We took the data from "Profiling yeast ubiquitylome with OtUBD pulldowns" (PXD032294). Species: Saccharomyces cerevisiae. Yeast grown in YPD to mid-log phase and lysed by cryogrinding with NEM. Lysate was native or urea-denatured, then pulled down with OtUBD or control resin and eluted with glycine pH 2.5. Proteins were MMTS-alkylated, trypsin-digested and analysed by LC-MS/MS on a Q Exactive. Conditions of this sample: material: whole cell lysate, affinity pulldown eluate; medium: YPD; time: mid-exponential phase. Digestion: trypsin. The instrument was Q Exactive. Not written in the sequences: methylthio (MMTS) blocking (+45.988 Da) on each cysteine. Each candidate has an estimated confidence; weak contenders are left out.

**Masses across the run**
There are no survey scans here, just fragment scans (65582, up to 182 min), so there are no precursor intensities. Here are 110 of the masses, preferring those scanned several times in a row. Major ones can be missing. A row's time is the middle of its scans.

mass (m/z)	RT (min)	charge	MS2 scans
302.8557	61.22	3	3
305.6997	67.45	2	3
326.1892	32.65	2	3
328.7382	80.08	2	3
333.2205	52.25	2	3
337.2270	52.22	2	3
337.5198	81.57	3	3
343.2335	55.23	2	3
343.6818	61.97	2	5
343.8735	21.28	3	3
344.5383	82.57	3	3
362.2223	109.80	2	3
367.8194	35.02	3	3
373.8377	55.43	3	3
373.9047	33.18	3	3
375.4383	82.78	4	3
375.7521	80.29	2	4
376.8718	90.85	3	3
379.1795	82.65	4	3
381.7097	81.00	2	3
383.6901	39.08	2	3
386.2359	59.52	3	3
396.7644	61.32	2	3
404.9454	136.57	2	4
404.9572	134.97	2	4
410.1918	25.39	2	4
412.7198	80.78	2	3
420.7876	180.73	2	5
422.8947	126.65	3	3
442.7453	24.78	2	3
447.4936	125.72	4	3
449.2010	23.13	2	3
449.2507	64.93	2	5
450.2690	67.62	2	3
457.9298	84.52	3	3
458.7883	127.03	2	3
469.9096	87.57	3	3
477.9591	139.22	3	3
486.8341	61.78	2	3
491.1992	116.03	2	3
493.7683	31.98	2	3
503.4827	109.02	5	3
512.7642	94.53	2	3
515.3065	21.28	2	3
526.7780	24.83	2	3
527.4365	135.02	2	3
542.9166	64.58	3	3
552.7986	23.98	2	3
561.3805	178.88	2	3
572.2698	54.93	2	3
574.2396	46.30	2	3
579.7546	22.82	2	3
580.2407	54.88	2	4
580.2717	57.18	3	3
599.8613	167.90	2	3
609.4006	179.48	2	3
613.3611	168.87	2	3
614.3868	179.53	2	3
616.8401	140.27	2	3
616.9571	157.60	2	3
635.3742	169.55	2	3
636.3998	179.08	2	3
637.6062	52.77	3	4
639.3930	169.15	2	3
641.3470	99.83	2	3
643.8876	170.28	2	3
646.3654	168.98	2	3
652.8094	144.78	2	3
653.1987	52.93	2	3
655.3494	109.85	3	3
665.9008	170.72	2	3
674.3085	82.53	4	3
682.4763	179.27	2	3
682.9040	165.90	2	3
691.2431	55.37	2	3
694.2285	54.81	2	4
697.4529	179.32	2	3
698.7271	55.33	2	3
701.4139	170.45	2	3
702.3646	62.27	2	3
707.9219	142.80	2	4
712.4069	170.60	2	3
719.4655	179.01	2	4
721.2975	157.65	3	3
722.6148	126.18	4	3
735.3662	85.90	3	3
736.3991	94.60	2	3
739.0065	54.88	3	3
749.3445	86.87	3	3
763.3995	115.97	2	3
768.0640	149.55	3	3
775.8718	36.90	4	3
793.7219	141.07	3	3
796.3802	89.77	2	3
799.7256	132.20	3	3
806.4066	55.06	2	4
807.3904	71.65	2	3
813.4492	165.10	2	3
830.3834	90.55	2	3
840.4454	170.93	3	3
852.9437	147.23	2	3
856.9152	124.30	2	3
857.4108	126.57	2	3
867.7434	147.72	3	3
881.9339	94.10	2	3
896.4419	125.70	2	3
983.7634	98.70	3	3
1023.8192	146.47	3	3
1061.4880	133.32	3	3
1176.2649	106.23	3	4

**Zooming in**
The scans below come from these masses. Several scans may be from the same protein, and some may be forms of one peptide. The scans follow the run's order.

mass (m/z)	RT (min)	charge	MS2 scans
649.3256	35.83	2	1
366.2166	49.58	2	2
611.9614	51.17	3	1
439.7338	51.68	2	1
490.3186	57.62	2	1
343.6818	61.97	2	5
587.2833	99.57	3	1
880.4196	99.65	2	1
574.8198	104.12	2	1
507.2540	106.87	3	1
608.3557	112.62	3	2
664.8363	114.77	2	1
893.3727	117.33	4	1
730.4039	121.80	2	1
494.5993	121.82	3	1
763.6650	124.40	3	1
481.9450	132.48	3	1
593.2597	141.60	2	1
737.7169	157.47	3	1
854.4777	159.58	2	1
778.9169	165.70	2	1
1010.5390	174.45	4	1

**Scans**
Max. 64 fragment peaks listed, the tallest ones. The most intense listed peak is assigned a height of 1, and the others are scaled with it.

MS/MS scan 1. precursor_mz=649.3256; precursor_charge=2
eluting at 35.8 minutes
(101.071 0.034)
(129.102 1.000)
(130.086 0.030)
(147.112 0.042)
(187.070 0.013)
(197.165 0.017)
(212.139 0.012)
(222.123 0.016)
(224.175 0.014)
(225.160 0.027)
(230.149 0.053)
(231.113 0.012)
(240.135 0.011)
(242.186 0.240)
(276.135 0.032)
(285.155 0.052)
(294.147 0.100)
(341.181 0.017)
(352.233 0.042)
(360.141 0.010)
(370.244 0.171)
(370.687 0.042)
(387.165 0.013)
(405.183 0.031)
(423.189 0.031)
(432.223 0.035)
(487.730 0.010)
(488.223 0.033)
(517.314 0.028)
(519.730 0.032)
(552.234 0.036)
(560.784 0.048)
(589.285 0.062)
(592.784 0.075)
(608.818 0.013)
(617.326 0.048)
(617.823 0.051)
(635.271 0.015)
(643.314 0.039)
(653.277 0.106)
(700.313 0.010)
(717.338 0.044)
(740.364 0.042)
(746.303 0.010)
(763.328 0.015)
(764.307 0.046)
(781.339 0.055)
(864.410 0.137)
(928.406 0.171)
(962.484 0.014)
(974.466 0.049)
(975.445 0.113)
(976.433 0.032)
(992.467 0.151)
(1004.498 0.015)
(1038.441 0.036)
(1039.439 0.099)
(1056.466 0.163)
What each peak is:
101.07 imm Q
129.10 y1-H2O
130.09 y1-NH3
147.11 y1
224.18 b2-H2O
225.16 b2-NH3
230.15 y2-CH4SO
242.19 b2
276.14 y2-H2O
294.15 y2
352.23 b3-H2O
360.14 internal TEE
370.24 b3
405.18 y3-H2O
423.19 y3
517.31 b4
519.73 y8-H2O²⁺
552.23 y4
560.78 y9-CH4SO²⁺
589.29 y5-CH4SO
592.78 y9²⁺
617.33 p-CH4SO²⁺
617.82 p-CH4SO²⁺ M+1
635.27 y5-H2O
653.28 y5
717.34 y6-CH4SO
763.33 y6-H2O
764.31 y6-NH3
781.34 y6
864.41 y7-CH4SO
928.41 y7
992.47 y8-CH4SO
1004.50 b8
1039.44 y8-NH3
1056.47 y8
Rank 1: LKQFQTEEM[+15.9949]K 99%

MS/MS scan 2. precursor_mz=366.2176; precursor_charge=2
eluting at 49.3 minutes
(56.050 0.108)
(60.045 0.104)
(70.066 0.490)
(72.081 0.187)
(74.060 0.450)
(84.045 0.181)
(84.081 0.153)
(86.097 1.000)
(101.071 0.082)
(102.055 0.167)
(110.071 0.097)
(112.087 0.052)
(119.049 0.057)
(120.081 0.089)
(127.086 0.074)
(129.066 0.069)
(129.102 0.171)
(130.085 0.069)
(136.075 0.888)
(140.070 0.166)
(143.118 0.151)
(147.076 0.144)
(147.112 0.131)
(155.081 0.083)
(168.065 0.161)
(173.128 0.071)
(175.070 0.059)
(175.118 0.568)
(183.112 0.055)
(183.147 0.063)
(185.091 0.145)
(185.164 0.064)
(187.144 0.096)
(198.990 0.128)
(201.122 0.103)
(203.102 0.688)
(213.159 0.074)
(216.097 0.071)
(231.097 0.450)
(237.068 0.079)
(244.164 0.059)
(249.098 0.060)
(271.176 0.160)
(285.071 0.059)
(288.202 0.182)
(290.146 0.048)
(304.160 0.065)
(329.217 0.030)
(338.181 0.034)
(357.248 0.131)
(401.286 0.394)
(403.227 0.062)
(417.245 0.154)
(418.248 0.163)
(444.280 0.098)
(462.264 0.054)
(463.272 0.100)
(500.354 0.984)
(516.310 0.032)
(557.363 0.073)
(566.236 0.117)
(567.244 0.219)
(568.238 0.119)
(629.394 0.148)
What each peak is:
60.05 a1
70.07 imm P
84.08 imm K-NH3
86.10 imm L/I
129.10 y1-H2O
130.09 y1-NH3
147.08 a2
147.11 y1
175.07 b2
357.25 y3
444.28 y4
557.36 y5
Rank 1: SSLSPLK 65%; else LSSSPLK 30%
More than one peptide fits the precursor and some of the fragments.

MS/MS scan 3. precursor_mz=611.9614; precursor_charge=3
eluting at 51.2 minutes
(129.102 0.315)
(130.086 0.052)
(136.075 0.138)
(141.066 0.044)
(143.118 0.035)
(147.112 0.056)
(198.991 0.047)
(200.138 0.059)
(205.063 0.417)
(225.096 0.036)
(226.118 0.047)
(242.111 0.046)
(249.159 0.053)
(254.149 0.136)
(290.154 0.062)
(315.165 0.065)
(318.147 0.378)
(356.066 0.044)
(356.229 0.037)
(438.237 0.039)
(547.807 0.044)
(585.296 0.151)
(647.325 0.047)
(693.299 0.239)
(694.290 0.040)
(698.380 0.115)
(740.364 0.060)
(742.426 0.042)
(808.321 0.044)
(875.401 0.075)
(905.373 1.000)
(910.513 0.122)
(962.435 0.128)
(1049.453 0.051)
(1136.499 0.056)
What each peak is:
129.10 y1-H2O
130.09 y1-NH3
147.11 y1
226.12 b2-NH3
356.23 b3
438.24 y4
585.30 b6
698.38 b7
875.40 y8
962.44 y9
1049.45 y10
1136.50 y11
Rank 1: KNIGDGLSSSNN[+0.9840]AHSGFK 45%; else KNIGDGLSSSN[+0.9840]NAHSGFK 40%
The doubt is over which residue is modified.

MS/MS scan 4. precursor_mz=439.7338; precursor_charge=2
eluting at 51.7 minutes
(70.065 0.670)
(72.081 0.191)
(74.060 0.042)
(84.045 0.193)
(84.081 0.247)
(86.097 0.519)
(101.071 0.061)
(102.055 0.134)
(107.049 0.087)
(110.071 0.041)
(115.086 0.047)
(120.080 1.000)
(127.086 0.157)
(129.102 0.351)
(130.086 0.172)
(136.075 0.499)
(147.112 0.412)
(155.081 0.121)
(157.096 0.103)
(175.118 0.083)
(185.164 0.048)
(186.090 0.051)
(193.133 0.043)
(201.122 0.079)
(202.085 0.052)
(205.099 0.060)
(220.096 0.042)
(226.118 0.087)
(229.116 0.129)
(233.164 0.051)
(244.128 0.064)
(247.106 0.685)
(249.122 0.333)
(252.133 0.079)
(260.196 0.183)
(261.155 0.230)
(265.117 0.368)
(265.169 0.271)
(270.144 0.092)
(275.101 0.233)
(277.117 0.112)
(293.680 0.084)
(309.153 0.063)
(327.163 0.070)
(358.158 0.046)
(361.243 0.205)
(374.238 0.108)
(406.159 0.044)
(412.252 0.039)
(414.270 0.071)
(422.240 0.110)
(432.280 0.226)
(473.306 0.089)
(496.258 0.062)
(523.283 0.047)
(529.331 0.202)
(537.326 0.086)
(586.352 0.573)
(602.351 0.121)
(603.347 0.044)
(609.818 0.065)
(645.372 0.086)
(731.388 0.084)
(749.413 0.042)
What each peak is:
72.08 imm V
84.05 imm E-H2O
84.08 imm K-NH3
86.10 imm L/I
102.06 imm E
120.08 imm F
129.10 y1-H2O
130.09 y1-NH3
147.11 y1
244.13 y2-NH3
249.12 a2
261.16 y2
277.12 b2
358.16 internal EEV
374.24 y3
406.16 b3
473.31 y4
602.35 y5
731.39 y6
Rank 1: FEEVINK 95%
Probably mixed in: EYGPATLK, 2+, precursor 439.73. Ions: y2 260.20, y3 361.24, y4 432.28, y5 529.33, y6 586.35, y7 749.41

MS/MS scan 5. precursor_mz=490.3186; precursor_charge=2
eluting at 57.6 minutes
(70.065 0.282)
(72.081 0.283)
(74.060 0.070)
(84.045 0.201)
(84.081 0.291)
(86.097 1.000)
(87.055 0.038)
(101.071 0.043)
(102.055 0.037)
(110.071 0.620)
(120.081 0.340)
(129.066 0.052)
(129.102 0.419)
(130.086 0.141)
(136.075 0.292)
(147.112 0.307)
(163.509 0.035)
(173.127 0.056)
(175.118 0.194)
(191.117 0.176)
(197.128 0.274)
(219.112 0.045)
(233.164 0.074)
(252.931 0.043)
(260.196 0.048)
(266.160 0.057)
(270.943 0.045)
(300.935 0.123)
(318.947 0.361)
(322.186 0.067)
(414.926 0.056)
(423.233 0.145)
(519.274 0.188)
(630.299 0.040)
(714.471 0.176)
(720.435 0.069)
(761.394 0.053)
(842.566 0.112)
What each peak is:
72.08 imm V
84.05 imm E-H2O
84.08 imm K-NH3
86.10 imm L/I
102.06 imm E
110.07 imm H
129.10 y1-H2O
130.09 y1-NH3
147.11 y1
260.20 y2
266.16 b2
714.47 y6
720.44 b6
842.57 y7
Rank 1: HKVIELLK 90%

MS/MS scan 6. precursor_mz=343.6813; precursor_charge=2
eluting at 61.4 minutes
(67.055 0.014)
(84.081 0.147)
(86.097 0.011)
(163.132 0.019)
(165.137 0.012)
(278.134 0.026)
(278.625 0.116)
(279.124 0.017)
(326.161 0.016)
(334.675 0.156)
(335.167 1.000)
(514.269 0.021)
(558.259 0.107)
What each peak is: none
Rank 1: unassigned

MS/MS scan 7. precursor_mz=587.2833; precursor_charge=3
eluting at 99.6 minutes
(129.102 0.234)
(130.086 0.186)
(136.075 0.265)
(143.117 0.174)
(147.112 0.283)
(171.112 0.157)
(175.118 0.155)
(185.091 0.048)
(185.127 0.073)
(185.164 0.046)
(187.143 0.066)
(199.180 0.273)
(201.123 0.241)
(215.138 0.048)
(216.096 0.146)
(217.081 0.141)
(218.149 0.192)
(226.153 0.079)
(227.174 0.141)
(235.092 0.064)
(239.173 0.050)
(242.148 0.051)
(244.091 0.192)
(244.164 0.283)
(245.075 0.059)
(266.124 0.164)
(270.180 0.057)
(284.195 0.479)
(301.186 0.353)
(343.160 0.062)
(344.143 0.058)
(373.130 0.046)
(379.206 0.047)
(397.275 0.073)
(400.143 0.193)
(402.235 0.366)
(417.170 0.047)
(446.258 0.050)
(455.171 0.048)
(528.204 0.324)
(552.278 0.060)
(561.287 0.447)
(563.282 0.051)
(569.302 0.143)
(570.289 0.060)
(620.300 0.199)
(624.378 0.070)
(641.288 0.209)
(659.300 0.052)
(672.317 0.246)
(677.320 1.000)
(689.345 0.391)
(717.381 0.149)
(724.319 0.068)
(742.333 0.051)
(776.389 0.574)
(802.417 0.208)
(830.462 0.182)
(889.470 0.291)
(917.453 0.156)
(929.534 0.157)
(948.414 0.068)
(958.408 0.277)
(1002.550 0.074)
What each peak is:
129.10 y1-H2O
130.09 y1-NH3
147.11 y1
201.12 y2-NH3
218.15 y2
235.09 a2
245.08 b2-H2O
344.14 internal DEV
373.13 internal QDE
379.21 internal IHQ
400.14 b3
446.26 y4
528.20 b4
561.29 y5
641.29 b5
672.32 y6-NH3
689.35 y6
724.32 b6-H2O
742.33 b6
802.42 y7
917.45 y8
958.41 b8
Rank 1: CIHQLTTDLQDEVAK 99%

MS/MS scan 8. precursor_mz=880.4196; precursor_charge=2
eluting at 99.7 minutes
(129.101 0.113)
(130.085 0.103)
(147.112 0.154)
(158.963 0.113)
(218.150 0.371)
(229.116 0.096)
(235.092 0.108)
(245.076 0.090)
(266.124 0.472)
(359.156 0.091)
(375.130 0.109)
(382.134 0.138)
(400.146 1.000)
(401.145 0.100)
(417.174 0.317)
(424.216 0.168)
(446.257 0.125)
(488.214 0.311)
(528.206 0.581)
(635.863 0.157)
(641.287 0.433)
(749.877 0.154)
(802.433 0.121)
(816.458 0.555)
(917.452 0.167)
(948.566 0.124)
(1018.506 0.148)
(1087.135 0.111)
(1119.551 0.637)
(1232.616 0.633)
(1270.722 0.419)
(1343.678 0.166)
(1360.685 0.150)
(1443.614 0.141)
Same neutral mass as scan 7, at another charge and at about the same time. The peaks in common include scan 7's b3, b4, b5, y1, y2, y4, y7 and y8.
What each peak is:
129.10 y1-H2O
130.09 y1-NH3
147.11 y1
218.15 y2
229.12 internal DL
235.09 a2
245.08 b2-H2O
266.12 internal HQ
382.13 b3-H2O
400.15 b3
446.26 y4
528.21 b4
641.29 b5
802.43 y7
917.45 y8
1018.51 y9
1119.55 y10
1232.62 y11
1343.68 y12-NH3
1360.69 y12
1443.61 b12
Rank 1: CIHQLTTDLQDEVAK 99%

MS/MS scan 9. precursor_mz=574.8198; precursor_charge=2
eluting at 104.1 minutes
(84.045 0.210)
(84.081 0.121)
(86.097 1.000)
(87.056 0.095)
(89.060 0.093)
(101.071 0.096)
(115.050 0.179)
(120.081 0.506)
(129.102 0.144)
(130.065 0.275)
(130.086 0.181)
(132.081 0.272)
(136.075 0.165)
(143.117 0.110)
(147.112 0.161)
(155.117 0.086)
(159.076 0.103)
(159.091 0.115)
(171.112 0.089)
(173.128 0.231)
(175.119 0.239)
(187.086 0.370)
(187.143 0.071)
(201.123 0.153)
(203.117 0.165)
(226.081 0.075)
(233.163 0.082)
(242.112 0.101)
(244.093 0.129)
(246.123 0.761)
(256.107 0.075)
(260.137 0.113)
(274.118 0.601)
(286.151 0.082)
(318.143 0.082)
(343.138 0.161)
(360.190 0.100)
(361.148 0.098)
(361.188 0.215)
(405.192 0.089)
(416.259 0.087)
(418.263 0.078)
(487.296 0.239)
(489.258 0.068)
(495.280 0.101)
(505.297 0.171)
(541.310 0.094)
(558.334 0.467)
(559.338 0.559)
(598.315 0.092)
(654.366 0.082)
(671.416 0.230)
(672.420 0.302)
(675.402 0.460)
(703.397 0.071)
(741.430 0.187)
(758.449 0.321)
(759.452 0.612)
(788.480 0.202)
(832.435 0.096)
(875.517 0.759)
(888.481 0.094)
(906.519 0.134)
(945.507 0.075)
What each peak is:
84.08 imm K-NH3
86.10 imm L/I
129.10 y1-H2O
130.09 y1-NH3
143.12 internal VA-CO
147.11 y1
159.08 internal AS
159.09 imm W
171.11 internal VA
173.13 internal SI-CO
201.12 internal SI
246.12 a2
256.11 b2-H2O
274.12 b2
343.14 b3-H2O
361.15 b3
418.26 y4
505.30 y5
675.40 y7
788.48 y8
875.52 y9
Rank 1: SWSIVASSAIK 99%

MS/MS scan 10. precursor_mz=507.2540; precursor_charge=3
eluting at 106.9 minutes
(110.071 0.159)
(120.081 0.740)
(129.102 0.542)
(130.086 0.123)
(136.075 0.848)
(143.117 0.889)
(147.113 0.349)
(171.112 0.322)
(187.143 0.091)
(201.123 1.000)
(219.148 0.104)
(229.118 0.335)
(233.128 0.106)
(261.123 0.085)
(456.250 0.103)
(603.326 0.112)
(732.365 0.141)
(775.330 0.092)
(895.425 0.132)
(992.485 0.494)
What each peak is:
110.07 imm H
120.08 imm F
129.10 y1-H2O
130.09 y1-NH3
136.08 imm Y
143.12 a2
147.11 y1
171.11 b2
201.12 y2-NH3
229.12 internal LD
233.13 internal PY-CO
261.12 internal PY
456.25 y4
603.33 y5
732.37 y6
895.43 y7
992.49 y8
Rank 1: GLDIEPYEFTHAK 99%

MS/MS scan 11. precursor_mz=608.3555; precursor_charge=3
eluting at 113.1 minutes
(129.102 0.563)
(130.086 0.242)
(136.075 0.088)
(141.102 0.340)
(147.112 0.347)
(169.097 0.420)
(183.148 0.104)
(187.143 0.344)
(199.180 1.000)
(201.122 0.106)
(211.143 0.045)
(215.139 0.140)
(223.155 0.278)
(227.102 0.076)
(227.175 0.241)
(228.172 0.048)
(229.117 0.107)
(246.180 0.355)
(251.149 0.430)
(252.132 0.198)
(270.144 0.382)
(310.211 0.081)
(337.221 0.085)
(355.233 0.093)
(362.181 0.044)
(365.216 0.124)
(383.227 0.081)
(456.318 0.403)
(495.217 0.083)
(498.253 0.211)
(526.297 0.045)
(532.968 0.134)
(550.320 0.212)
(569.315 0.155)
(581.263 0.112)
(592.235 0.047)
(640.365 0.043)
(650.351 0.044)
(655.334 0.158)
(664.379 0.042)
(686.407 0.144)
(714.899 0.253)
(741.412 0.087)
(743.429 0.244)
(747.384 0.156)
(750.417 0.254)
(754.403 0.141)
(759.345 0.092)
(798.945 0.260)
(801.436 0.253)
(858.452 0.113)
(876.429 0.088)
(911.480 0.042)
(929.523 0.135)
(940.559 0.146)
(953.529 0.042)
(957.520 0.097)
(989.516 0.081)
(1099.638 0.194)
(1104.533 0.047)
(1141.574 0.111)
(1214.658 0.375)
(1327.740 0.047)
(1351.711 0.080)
What each peak is:
129.10 y1-H2O
130.09 y1-NH3
141.10 internal PA-CO
147.11 y1
169.10 internal PA
183.15 internal IP-CO
187.14 internal TI-CO
199.18 a2
201.12 internal IN[+0.9840]-CO
211.14 internal IP
215.14 internal TI
227.10 internal EP
227.18 b2
228.17 y2-H2O
229.12 internal IN[+0.9840]
246.18 y2
252.13 internal PAT-H2O
270.14 internal PAT
310.21 internal PIV
383.23 internal IPAT
456.32 y4
498.25 internal PATIN[+0.9840]
532.97 y15³⁺
550.32 y10²⁺
664.38 y12²⁺
686.41 y6
714.90 y13²⁺
741.41 y14-H2O²⁺
750.42 y14²⁺
798.95 y15²⁺
801.44 y7
929.52 y8
1099.64 y10
1214.66 y11
1327.74 y12
Rank 1: IIPATIN[+0.9840]GLKDTEPIVK 99%

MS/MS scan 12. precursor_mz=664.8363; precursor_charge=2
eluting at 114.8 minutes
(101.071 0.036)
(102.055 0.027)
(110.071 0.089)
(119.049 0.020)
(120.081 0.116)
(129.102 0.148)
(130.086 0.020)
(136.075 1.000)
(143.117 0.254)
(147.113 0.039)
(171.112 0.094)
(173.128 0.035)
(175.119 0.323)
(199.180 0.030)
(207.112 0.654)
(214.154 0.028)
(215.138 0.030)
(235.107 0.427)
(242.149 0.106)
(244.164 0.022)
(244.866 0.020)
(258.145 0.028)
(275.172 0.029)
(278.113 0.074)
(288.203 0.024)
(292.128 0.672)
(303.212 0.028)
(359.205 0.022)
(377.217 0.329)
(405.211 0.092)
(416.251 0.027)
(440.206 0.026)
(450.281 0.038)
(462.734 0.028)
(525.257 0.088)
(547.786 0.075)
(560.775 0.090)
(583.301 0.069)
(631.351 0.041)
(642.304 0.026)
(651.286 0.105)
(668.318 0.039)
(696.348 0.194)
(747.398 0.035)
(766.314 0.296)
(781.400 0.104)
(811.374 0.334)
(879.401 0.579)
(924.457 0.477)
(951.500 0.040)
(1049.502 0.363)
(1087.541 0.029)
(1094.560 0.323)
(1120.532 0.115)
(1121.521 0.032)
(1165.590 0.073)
What each peak is: none
Rank 1: unassigned

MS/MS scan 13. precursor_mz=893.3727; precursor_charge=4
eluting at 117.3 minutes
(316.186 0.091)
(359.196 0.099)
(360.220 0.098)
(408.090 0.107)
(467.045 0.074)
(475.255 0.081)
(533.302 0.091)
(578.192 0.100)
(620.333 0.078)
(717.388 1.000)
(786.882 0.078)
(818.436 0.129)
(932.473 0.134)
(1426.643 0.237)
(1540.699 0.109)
What each peak is:
359.20 y7²⁺
408.09 internal CEE
533.30 y5
578.19 b5
620.33 y6
717.39 y7
818.44 y8
932.47 y9
Rank 1: VACEEIDVDDELNNEDETGENEENTPSSSAIR selected as M+1 55%

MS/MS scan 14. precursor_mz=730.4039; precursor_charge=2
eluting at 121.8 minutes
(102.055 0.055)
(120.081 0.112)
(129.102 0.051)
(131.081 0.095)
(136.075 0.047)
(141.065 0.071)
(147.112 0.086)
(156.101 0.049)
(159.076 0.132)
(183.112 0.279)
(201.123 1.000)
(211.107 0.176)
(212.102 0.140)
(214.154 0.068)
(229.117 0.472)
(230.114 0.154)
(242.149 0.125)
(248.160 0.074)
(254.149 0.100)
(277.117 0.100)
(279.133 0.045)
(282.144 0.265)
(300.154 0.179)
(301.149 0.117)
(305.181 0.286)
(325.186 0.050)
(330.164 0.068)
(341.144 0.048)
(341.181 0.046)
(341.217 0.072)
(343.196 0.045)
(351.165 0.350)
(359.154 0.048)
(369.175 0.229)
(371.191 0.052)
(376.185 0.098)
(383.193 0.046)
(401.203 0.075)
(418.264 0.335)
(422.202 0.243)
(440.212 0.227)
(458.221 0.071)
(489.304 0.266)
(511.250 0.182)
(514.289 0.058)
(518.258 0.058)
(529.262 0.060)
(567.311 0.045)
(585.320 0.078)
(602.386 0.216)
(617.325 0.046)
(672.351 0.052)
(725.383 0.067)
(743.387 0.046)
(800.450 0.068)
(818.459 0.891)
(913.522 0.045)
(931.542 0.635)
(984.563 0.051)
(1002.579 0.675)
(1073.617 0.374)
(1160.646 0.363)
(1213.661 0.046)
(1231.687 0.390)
What each peak is:
102.06 a1
129.10 y1-H2O
131.08 internal AS-CO
141.07 internal AS-H2O
147.11 y1
159.08 internal AS
201.12 a2
211.11 b2-H2O
212.10 internal ASA-H2O
229.12 b2
230.11 internal ASA
242.15 internal ALG
248.16 y2
282.14 b3-H2O
300.15 b3
301.15 internal ASAA
305.18 y3
330.16 internal LSE
343.20 internal SAAL
369.18 b4-H2O
401.20 internal ALSE
418.26 y4
440.21 b5-H2O
458.22 b5
489.30 y5
511.25 b6-H2O
529.26 b6
602.39 y6
800.45 y8-H2O
818.46 y8
931.54 y9
984.56 y10-H2O
1002.58 y10
1073.62 y11
1160.65 y12
1231.69 y13
Rank 1: EVASAALSELALGTK 99%

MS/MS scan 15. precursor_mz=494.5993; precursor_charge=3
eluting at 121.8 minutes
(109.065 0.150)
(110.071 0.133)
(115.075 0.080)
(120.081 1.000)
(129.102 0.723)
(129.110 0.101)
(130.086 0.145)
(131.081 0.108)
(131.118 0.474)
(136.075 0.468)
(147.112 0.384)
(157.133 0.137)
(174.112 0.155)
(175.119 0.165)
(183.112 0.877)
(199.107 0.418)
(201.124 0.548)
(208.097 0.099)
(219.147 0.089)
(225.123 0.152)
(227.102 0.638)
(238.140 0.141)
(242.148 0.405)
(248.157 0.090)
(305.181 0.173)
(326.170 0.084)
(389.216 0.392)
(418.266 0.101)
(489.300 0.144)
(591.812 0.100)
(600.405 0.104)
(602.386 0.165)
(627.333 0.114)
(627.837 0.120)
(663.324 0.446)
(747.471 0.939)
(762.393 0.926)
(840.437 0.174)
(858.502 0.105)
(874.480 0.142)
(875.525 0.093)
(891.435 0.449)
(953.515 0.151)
Against scan 14, this peptide measures about 21.98 Da heavier. Shared peaks include that scan's y1, y2, y3, y4, y5 and y6. Moved by the same mass: scan 14's y8 to 840.44, y9 to 953.52.
What each peak is:
129.10 y1-H2O
130.09 y1-NH3
147.11 y1
201.12 a2
248.16 y2
305.18 y3
418.27 y4
489.30 y5
591.81 y12²⁺
602.39 y6
627.33 y13²⁺
627.84 y13²⁺ M+1
840.44 y8
953.52 y9
Rank 1: EVASAALSELALGTK and a sodium ion in place of a proton (+21.982 Da), position not fixed by the fragments 90%

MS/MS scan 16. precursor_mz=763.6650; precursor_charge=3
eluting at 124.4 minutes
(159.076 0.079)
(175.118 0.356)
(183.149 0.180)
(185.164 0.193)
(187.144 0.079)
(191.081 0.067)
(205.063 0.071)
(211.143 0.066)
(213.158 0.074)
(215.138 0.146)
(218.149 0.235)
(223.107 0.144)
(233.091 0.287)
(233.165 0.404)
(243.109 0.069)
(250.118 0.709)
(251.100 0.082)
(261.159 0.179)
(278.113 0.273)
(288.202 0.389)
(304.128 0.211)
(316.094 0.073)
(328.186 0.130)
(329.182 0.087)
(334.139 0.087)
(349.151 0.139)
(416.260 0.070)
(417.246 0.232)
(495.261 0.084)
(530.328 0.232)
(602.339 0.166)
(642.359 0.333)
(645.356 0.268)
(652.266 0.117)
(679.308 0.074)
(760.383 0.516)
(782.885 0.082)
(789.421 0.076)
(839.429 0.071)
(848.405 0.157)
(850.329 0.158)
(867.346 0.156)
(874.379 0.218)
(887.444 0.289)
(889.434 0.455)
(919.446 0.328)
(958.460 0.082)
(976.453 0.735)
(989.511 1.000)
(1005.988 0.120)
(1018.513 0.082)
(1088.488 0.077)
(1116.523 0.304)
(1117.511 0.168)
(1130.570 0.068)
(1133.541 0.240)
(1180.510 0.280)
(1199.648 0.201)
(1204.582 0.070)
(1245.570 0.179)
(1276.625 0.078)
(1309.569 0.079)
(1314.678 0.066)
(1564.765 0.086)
What each peak is:
175.12 y1
233.17 a2
261.16 b2
288.20 y2
329.18 internal SQI
417.25 y3
530.33 y4
645.36 y5
760.38 y6
850.33 b7-NH3
867.35 b7
889.43 y7
976.45 y8
1180.51 y10
1309.57 y11
Rank 1: FIQNCSQIEGM[+15.9949]SEDDIELR 99%

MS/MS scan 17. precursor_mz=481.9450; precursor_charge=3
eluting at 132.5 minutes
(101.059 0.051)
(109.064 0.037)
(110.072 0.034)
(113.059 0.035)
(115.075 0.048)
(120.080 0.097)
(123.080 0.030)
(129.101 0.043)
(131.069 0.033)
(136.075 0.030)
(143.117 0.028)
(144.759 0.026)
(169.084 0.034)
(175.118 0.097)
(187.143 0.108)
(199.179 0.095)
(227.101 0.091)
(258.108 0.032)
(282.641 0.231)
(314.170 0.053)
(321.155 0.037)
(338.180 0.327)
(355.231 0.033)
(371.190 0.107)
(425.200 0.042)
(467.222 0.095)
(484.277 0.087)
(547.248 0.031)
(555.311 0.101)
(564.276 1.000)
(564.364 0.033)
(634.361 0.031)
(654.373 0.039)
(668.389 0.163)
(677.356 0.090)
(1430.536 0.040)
What each peak is:
136.08 imm Y
175.12 y1
199.18 a2
227.10 internal PE
258.11 internal QE
282.64 y4²⁺
314.17 internal ELA
321.16 y2-NH3
338.18 y2
355.23 b3
371.19 internal LQE
467.22 y3
484.28 b4
547.25 y4-NH3
564.28 y4
668.39 b6
677.36 y5
Rank 1: LLQELAVIPEYR 99%

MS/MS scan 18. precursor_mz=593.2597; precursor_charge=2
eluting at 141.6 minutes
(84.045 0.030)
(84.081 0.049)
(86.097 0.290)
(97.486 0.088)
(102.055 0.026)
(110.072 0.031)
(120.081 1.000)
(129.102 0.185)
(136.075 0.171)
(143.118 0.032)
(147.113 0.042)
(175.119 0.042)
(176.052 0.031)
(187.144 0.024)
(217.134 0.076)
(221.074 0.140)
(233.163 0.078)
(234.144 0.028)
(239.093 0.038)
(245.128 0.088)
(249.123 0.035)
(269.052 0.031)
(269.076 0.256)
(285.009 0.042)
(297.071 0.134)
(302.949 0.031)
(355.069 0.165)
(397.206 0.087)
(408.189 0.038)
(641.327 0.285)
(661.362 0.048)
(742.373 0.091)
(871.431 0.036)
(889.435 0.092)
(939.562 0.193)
What each peak is:
84.08 imm K-NH3
120.08 imm F
129.10 y1-H2O
136.08 imm Y
147.11 y1
217.13 internal PF-CO
234.14 y2
245.13 internal PF
249.12 internal FT
269.08 a2
297.07 b2
397.21 y3
408.19 internal PFY
641.33 y5
742.37 y6
871.43 y7-H2O
889.44 y7
Rank 1: FCFTPFYSK 99%

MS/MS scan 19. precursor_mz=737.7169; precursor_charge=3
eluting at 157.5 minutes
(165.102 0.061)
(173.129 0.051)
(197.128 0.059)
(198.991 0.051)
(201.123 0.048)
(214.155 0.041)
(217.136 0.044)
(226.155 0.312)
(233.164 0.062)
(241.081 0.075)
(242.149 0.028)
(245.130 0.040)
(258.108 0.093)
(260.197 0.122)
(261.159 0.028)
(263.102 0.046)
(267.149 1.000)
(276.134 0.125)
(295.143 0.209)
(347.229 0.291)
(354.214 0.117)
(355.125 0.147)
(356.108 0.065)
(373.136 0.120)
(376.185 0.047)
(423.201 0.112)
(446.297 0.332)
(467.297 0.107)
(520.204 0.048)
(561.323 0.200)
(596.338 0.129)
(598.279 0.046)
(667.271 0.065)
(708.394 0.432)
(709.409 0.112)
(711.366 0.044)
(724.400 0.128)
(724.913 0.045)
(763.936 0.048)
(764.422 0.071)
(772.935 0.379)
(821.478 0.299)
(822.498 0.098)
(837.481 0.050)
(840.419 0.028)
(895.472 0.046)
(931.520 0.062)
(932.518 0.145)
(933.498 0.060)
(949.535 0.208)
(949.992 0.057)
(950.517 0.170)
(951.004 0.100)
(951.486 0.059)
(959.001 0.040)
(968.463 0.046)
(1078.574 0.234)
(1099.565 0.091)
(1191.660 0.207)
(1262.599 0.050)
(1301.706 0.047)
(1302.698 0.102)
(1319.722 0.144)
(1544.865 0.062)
What each peak is:
173.13 internal SL-CO
201.12 internal SL
214.16 internal QL-CO
226.16 internal PK
233.16 internal LF-CO
242.15 internal QL
258.11 internal QE
260.20 y2
261.16 internal LF
263.10 internal FD
267.15 a2
276.13 internal FQ
295.14 b2
347.23 y3
354.21 internal PKQ
355.13 internal QED-H2O
373.14 internal QED
376.19 internal LFD
423.20 b3
446.30 y4
467.30 internal PKQL
520.20 internal FQED
561.32 y5
596.34 y10²⁺
667.27 b5
708.39 y6
724.40 internal PKQLEQ
763.94 y13-H2O²⁺
764.42 y13-NH3²⁺
772.94 y13²⁺
821.48 y7
931.52 y8-H2O
932.52 y8-NH3
949.54 y8
949.99 y16-H2O²⁺
959.00 y16²⁺
1078.57 y9
1191.66 y10
1262.60 b10
1301.71 y11-H2O
1302.70 y11-NH3
1319.72 y11
1544.87 y13
Rank 1: FFQEDPKQLEQLFDVSLK 99%

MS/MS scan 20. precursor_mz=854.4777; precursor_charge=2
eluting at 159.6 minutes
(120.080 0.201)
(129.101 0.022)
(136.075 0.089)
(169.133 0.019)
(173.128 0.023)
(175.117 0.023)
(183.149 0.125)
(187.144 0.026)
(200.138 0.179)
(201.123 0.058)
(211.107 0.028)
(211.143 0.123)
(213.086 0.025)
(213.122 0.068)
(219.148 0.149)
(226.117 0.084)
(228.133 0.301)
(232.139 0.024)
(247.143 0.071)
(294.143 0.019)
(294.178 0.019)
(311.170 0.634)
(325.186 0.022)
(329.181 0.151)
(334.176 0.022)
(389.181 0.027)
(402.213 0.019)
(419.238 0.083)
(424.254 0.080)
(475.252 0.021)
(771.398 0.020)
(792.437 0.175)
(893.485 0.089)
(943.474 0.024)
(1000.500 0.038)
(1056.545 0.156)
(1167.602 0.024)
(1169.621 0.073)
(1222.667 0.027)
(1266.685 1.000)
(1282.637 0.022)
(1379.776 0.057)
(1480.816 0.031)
What each peak is:
120.08 imm F
136.08 imm Y
175.12 y1
183.15 internal LP-CO
200.14 a2
211.11 b2-NH3
211.14 internal LP
228.13 b2
311.17 b3-H2O
329.18 b3
402.21 y3-NH3
419.24 y3
424.25 b4-H2O
475.25 internal PIYT
792.44 y6
893.49 y7
1056.55 y8
1169.62 y9
1266.69 y10
1379.78 y11
1480.82 y12
Rank 1: NLTLPIYTPYIPFR 99%

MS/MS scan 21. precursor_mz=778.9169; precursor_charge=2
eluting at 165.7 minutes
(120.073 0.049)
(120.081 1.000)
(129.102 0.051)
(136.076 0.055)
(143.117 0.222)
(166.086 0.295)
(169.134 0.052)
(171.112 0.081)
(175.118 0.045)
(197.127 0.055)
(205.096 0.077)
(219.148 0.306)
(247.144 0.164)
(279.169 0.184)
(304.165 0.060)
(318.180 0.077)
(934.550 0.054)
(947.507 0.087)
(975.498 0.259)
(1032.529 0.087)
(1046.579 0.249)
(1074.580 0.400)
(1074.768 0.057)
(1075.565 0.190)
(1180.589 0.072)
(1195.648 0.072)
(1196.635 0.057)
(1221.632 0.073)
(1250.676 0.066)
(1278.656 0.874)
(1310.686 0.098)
What each peak is:
120.08 imm F
143.12 internal GL-CO
166.09 y1
169.13 internal PV-CO
171.11 internal GL
197.13 internal PV
205.10 internal FG
219.15 a2
247.14 b2
279.17 y2
304.17 internal VFG
318.18 y3-H2O
934.55 y8
947.51 a8
975.50 b8
1046.58 a9
1074.58 b9
1195.65 y10
1221.63 b10
1278.66 b11
1310.69 y11
Rank 1: VFDNFRPVVFGLF 99%

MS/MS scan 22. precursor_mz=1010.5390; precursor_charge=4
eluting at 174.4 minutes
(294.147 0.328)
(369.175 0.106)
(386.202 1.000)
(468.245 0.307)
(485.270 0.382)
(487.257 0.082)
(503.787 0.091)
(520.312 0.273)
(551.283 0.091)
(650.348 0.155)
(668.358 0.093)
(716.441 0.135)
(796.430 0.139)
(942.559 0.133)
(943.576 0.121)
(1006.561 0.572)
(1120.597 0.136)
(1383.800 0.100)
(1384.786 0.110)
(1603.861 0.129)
What each peak is:
294.15 y2
369.18 b4-NH3
386.20 b4
468.25 b5-NH3
485.27 b5
487.26 internal PIFE
503.79 y8²⁺
520.31 y4
668.36 internal PLEQTV
796.43 y6
942.56 y8-CH4SO
1006.56 y8
1120.60 y9
Rank 1: NSALVPLEQTVPALLAHLPLNTGFEEYNPIFELIM[+15.9949]K selected as M+1 55%

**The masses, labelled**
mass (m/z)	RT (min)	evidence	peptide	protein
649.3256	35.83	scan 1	LKQFQTEEM[+15.9949]K	KAP123
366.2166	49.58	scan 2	SSLSPLK (uncertain)	VPS34, if the peptide is right
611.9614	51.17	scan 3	KNIGDGLSSSNN[+0.9840]AHSGFK (site uncertain)	VMA13
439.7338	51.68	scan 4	FEEVINK	CAP1
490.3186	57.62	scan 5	HKVIELLK	KAP123
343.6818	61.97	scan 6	no label	-
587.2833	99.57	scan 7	CIHQLTTDLQDEVAK	KAP123
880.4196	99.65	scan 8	CIHQLTTDLQDEVAK	KAP123
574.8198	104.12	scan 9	SWSIVASSAIK	ARL1
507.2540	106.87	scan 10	GLDIEPYEFTHAK	CAP1
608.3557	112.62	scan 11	IIPATIN[+0.9840]GLKDTEPIVK	KAP123
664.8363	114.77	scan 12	no label	-
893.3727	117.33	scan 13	VACEEIDVDDELNNEDETGENEENTPSSSAIR selected as M+1 (uncertain)	KAP123, if the peptide is right
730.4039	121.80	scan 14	EVASAALSELALGTK	KAP123
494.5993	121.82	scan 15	EVASAALSELALGTK and a sodium ion in place of a proton (+21.982 Da), position not fixed by the fragments	KAP123
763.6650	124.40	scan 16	FIQNCSQIEGM[+15.9949]SEDDIELR	KAP123
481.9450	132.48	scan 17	LLQELAVIPEYR	VMA13
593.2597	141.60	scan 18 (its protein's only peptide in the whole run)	FCFTPFYSK	ERP5 (rests on one peptide)
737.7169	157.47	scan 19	FFQEDPKQLEQLFDVSLK	VMA13
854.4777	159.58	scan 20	NLTLPIYTPYIPFR	VPS34
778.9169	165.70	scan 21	VFDNFRPVVFGLF	KAP123
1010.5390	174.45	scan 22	NSALVPLEQTVPALLAHLPLNTGFEEYNPIFELIM[+15.9949]K selected as M+1 (uncertain)	KAP123, if the peptide is right

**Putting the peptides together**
- Scans 1, 5, 7, 8, 11, 14, 15, 16 and 21: 7 peptides of Importin subunit beta-4 (KAP123, P40069). These scans cover residues 398-414, 420-434, 531-549, 667-681, 860-872 and 1075-1092 of its 1113 residues. Scans 13 and 22 may belong here too.
- Scans 3, 17 and 19: 3 peptides of V-type proton ATPase subunit H (VMA13, P41807). These scans cover residues 54-71, 116-133 and 189-200 of its 478 residues.
- Scans 4 and 10: 2 peptides of F-actin-capping protein subunit alpha (CAP1, P28495). These scans cover residues 6-12 and 93-105 of its 268 residues.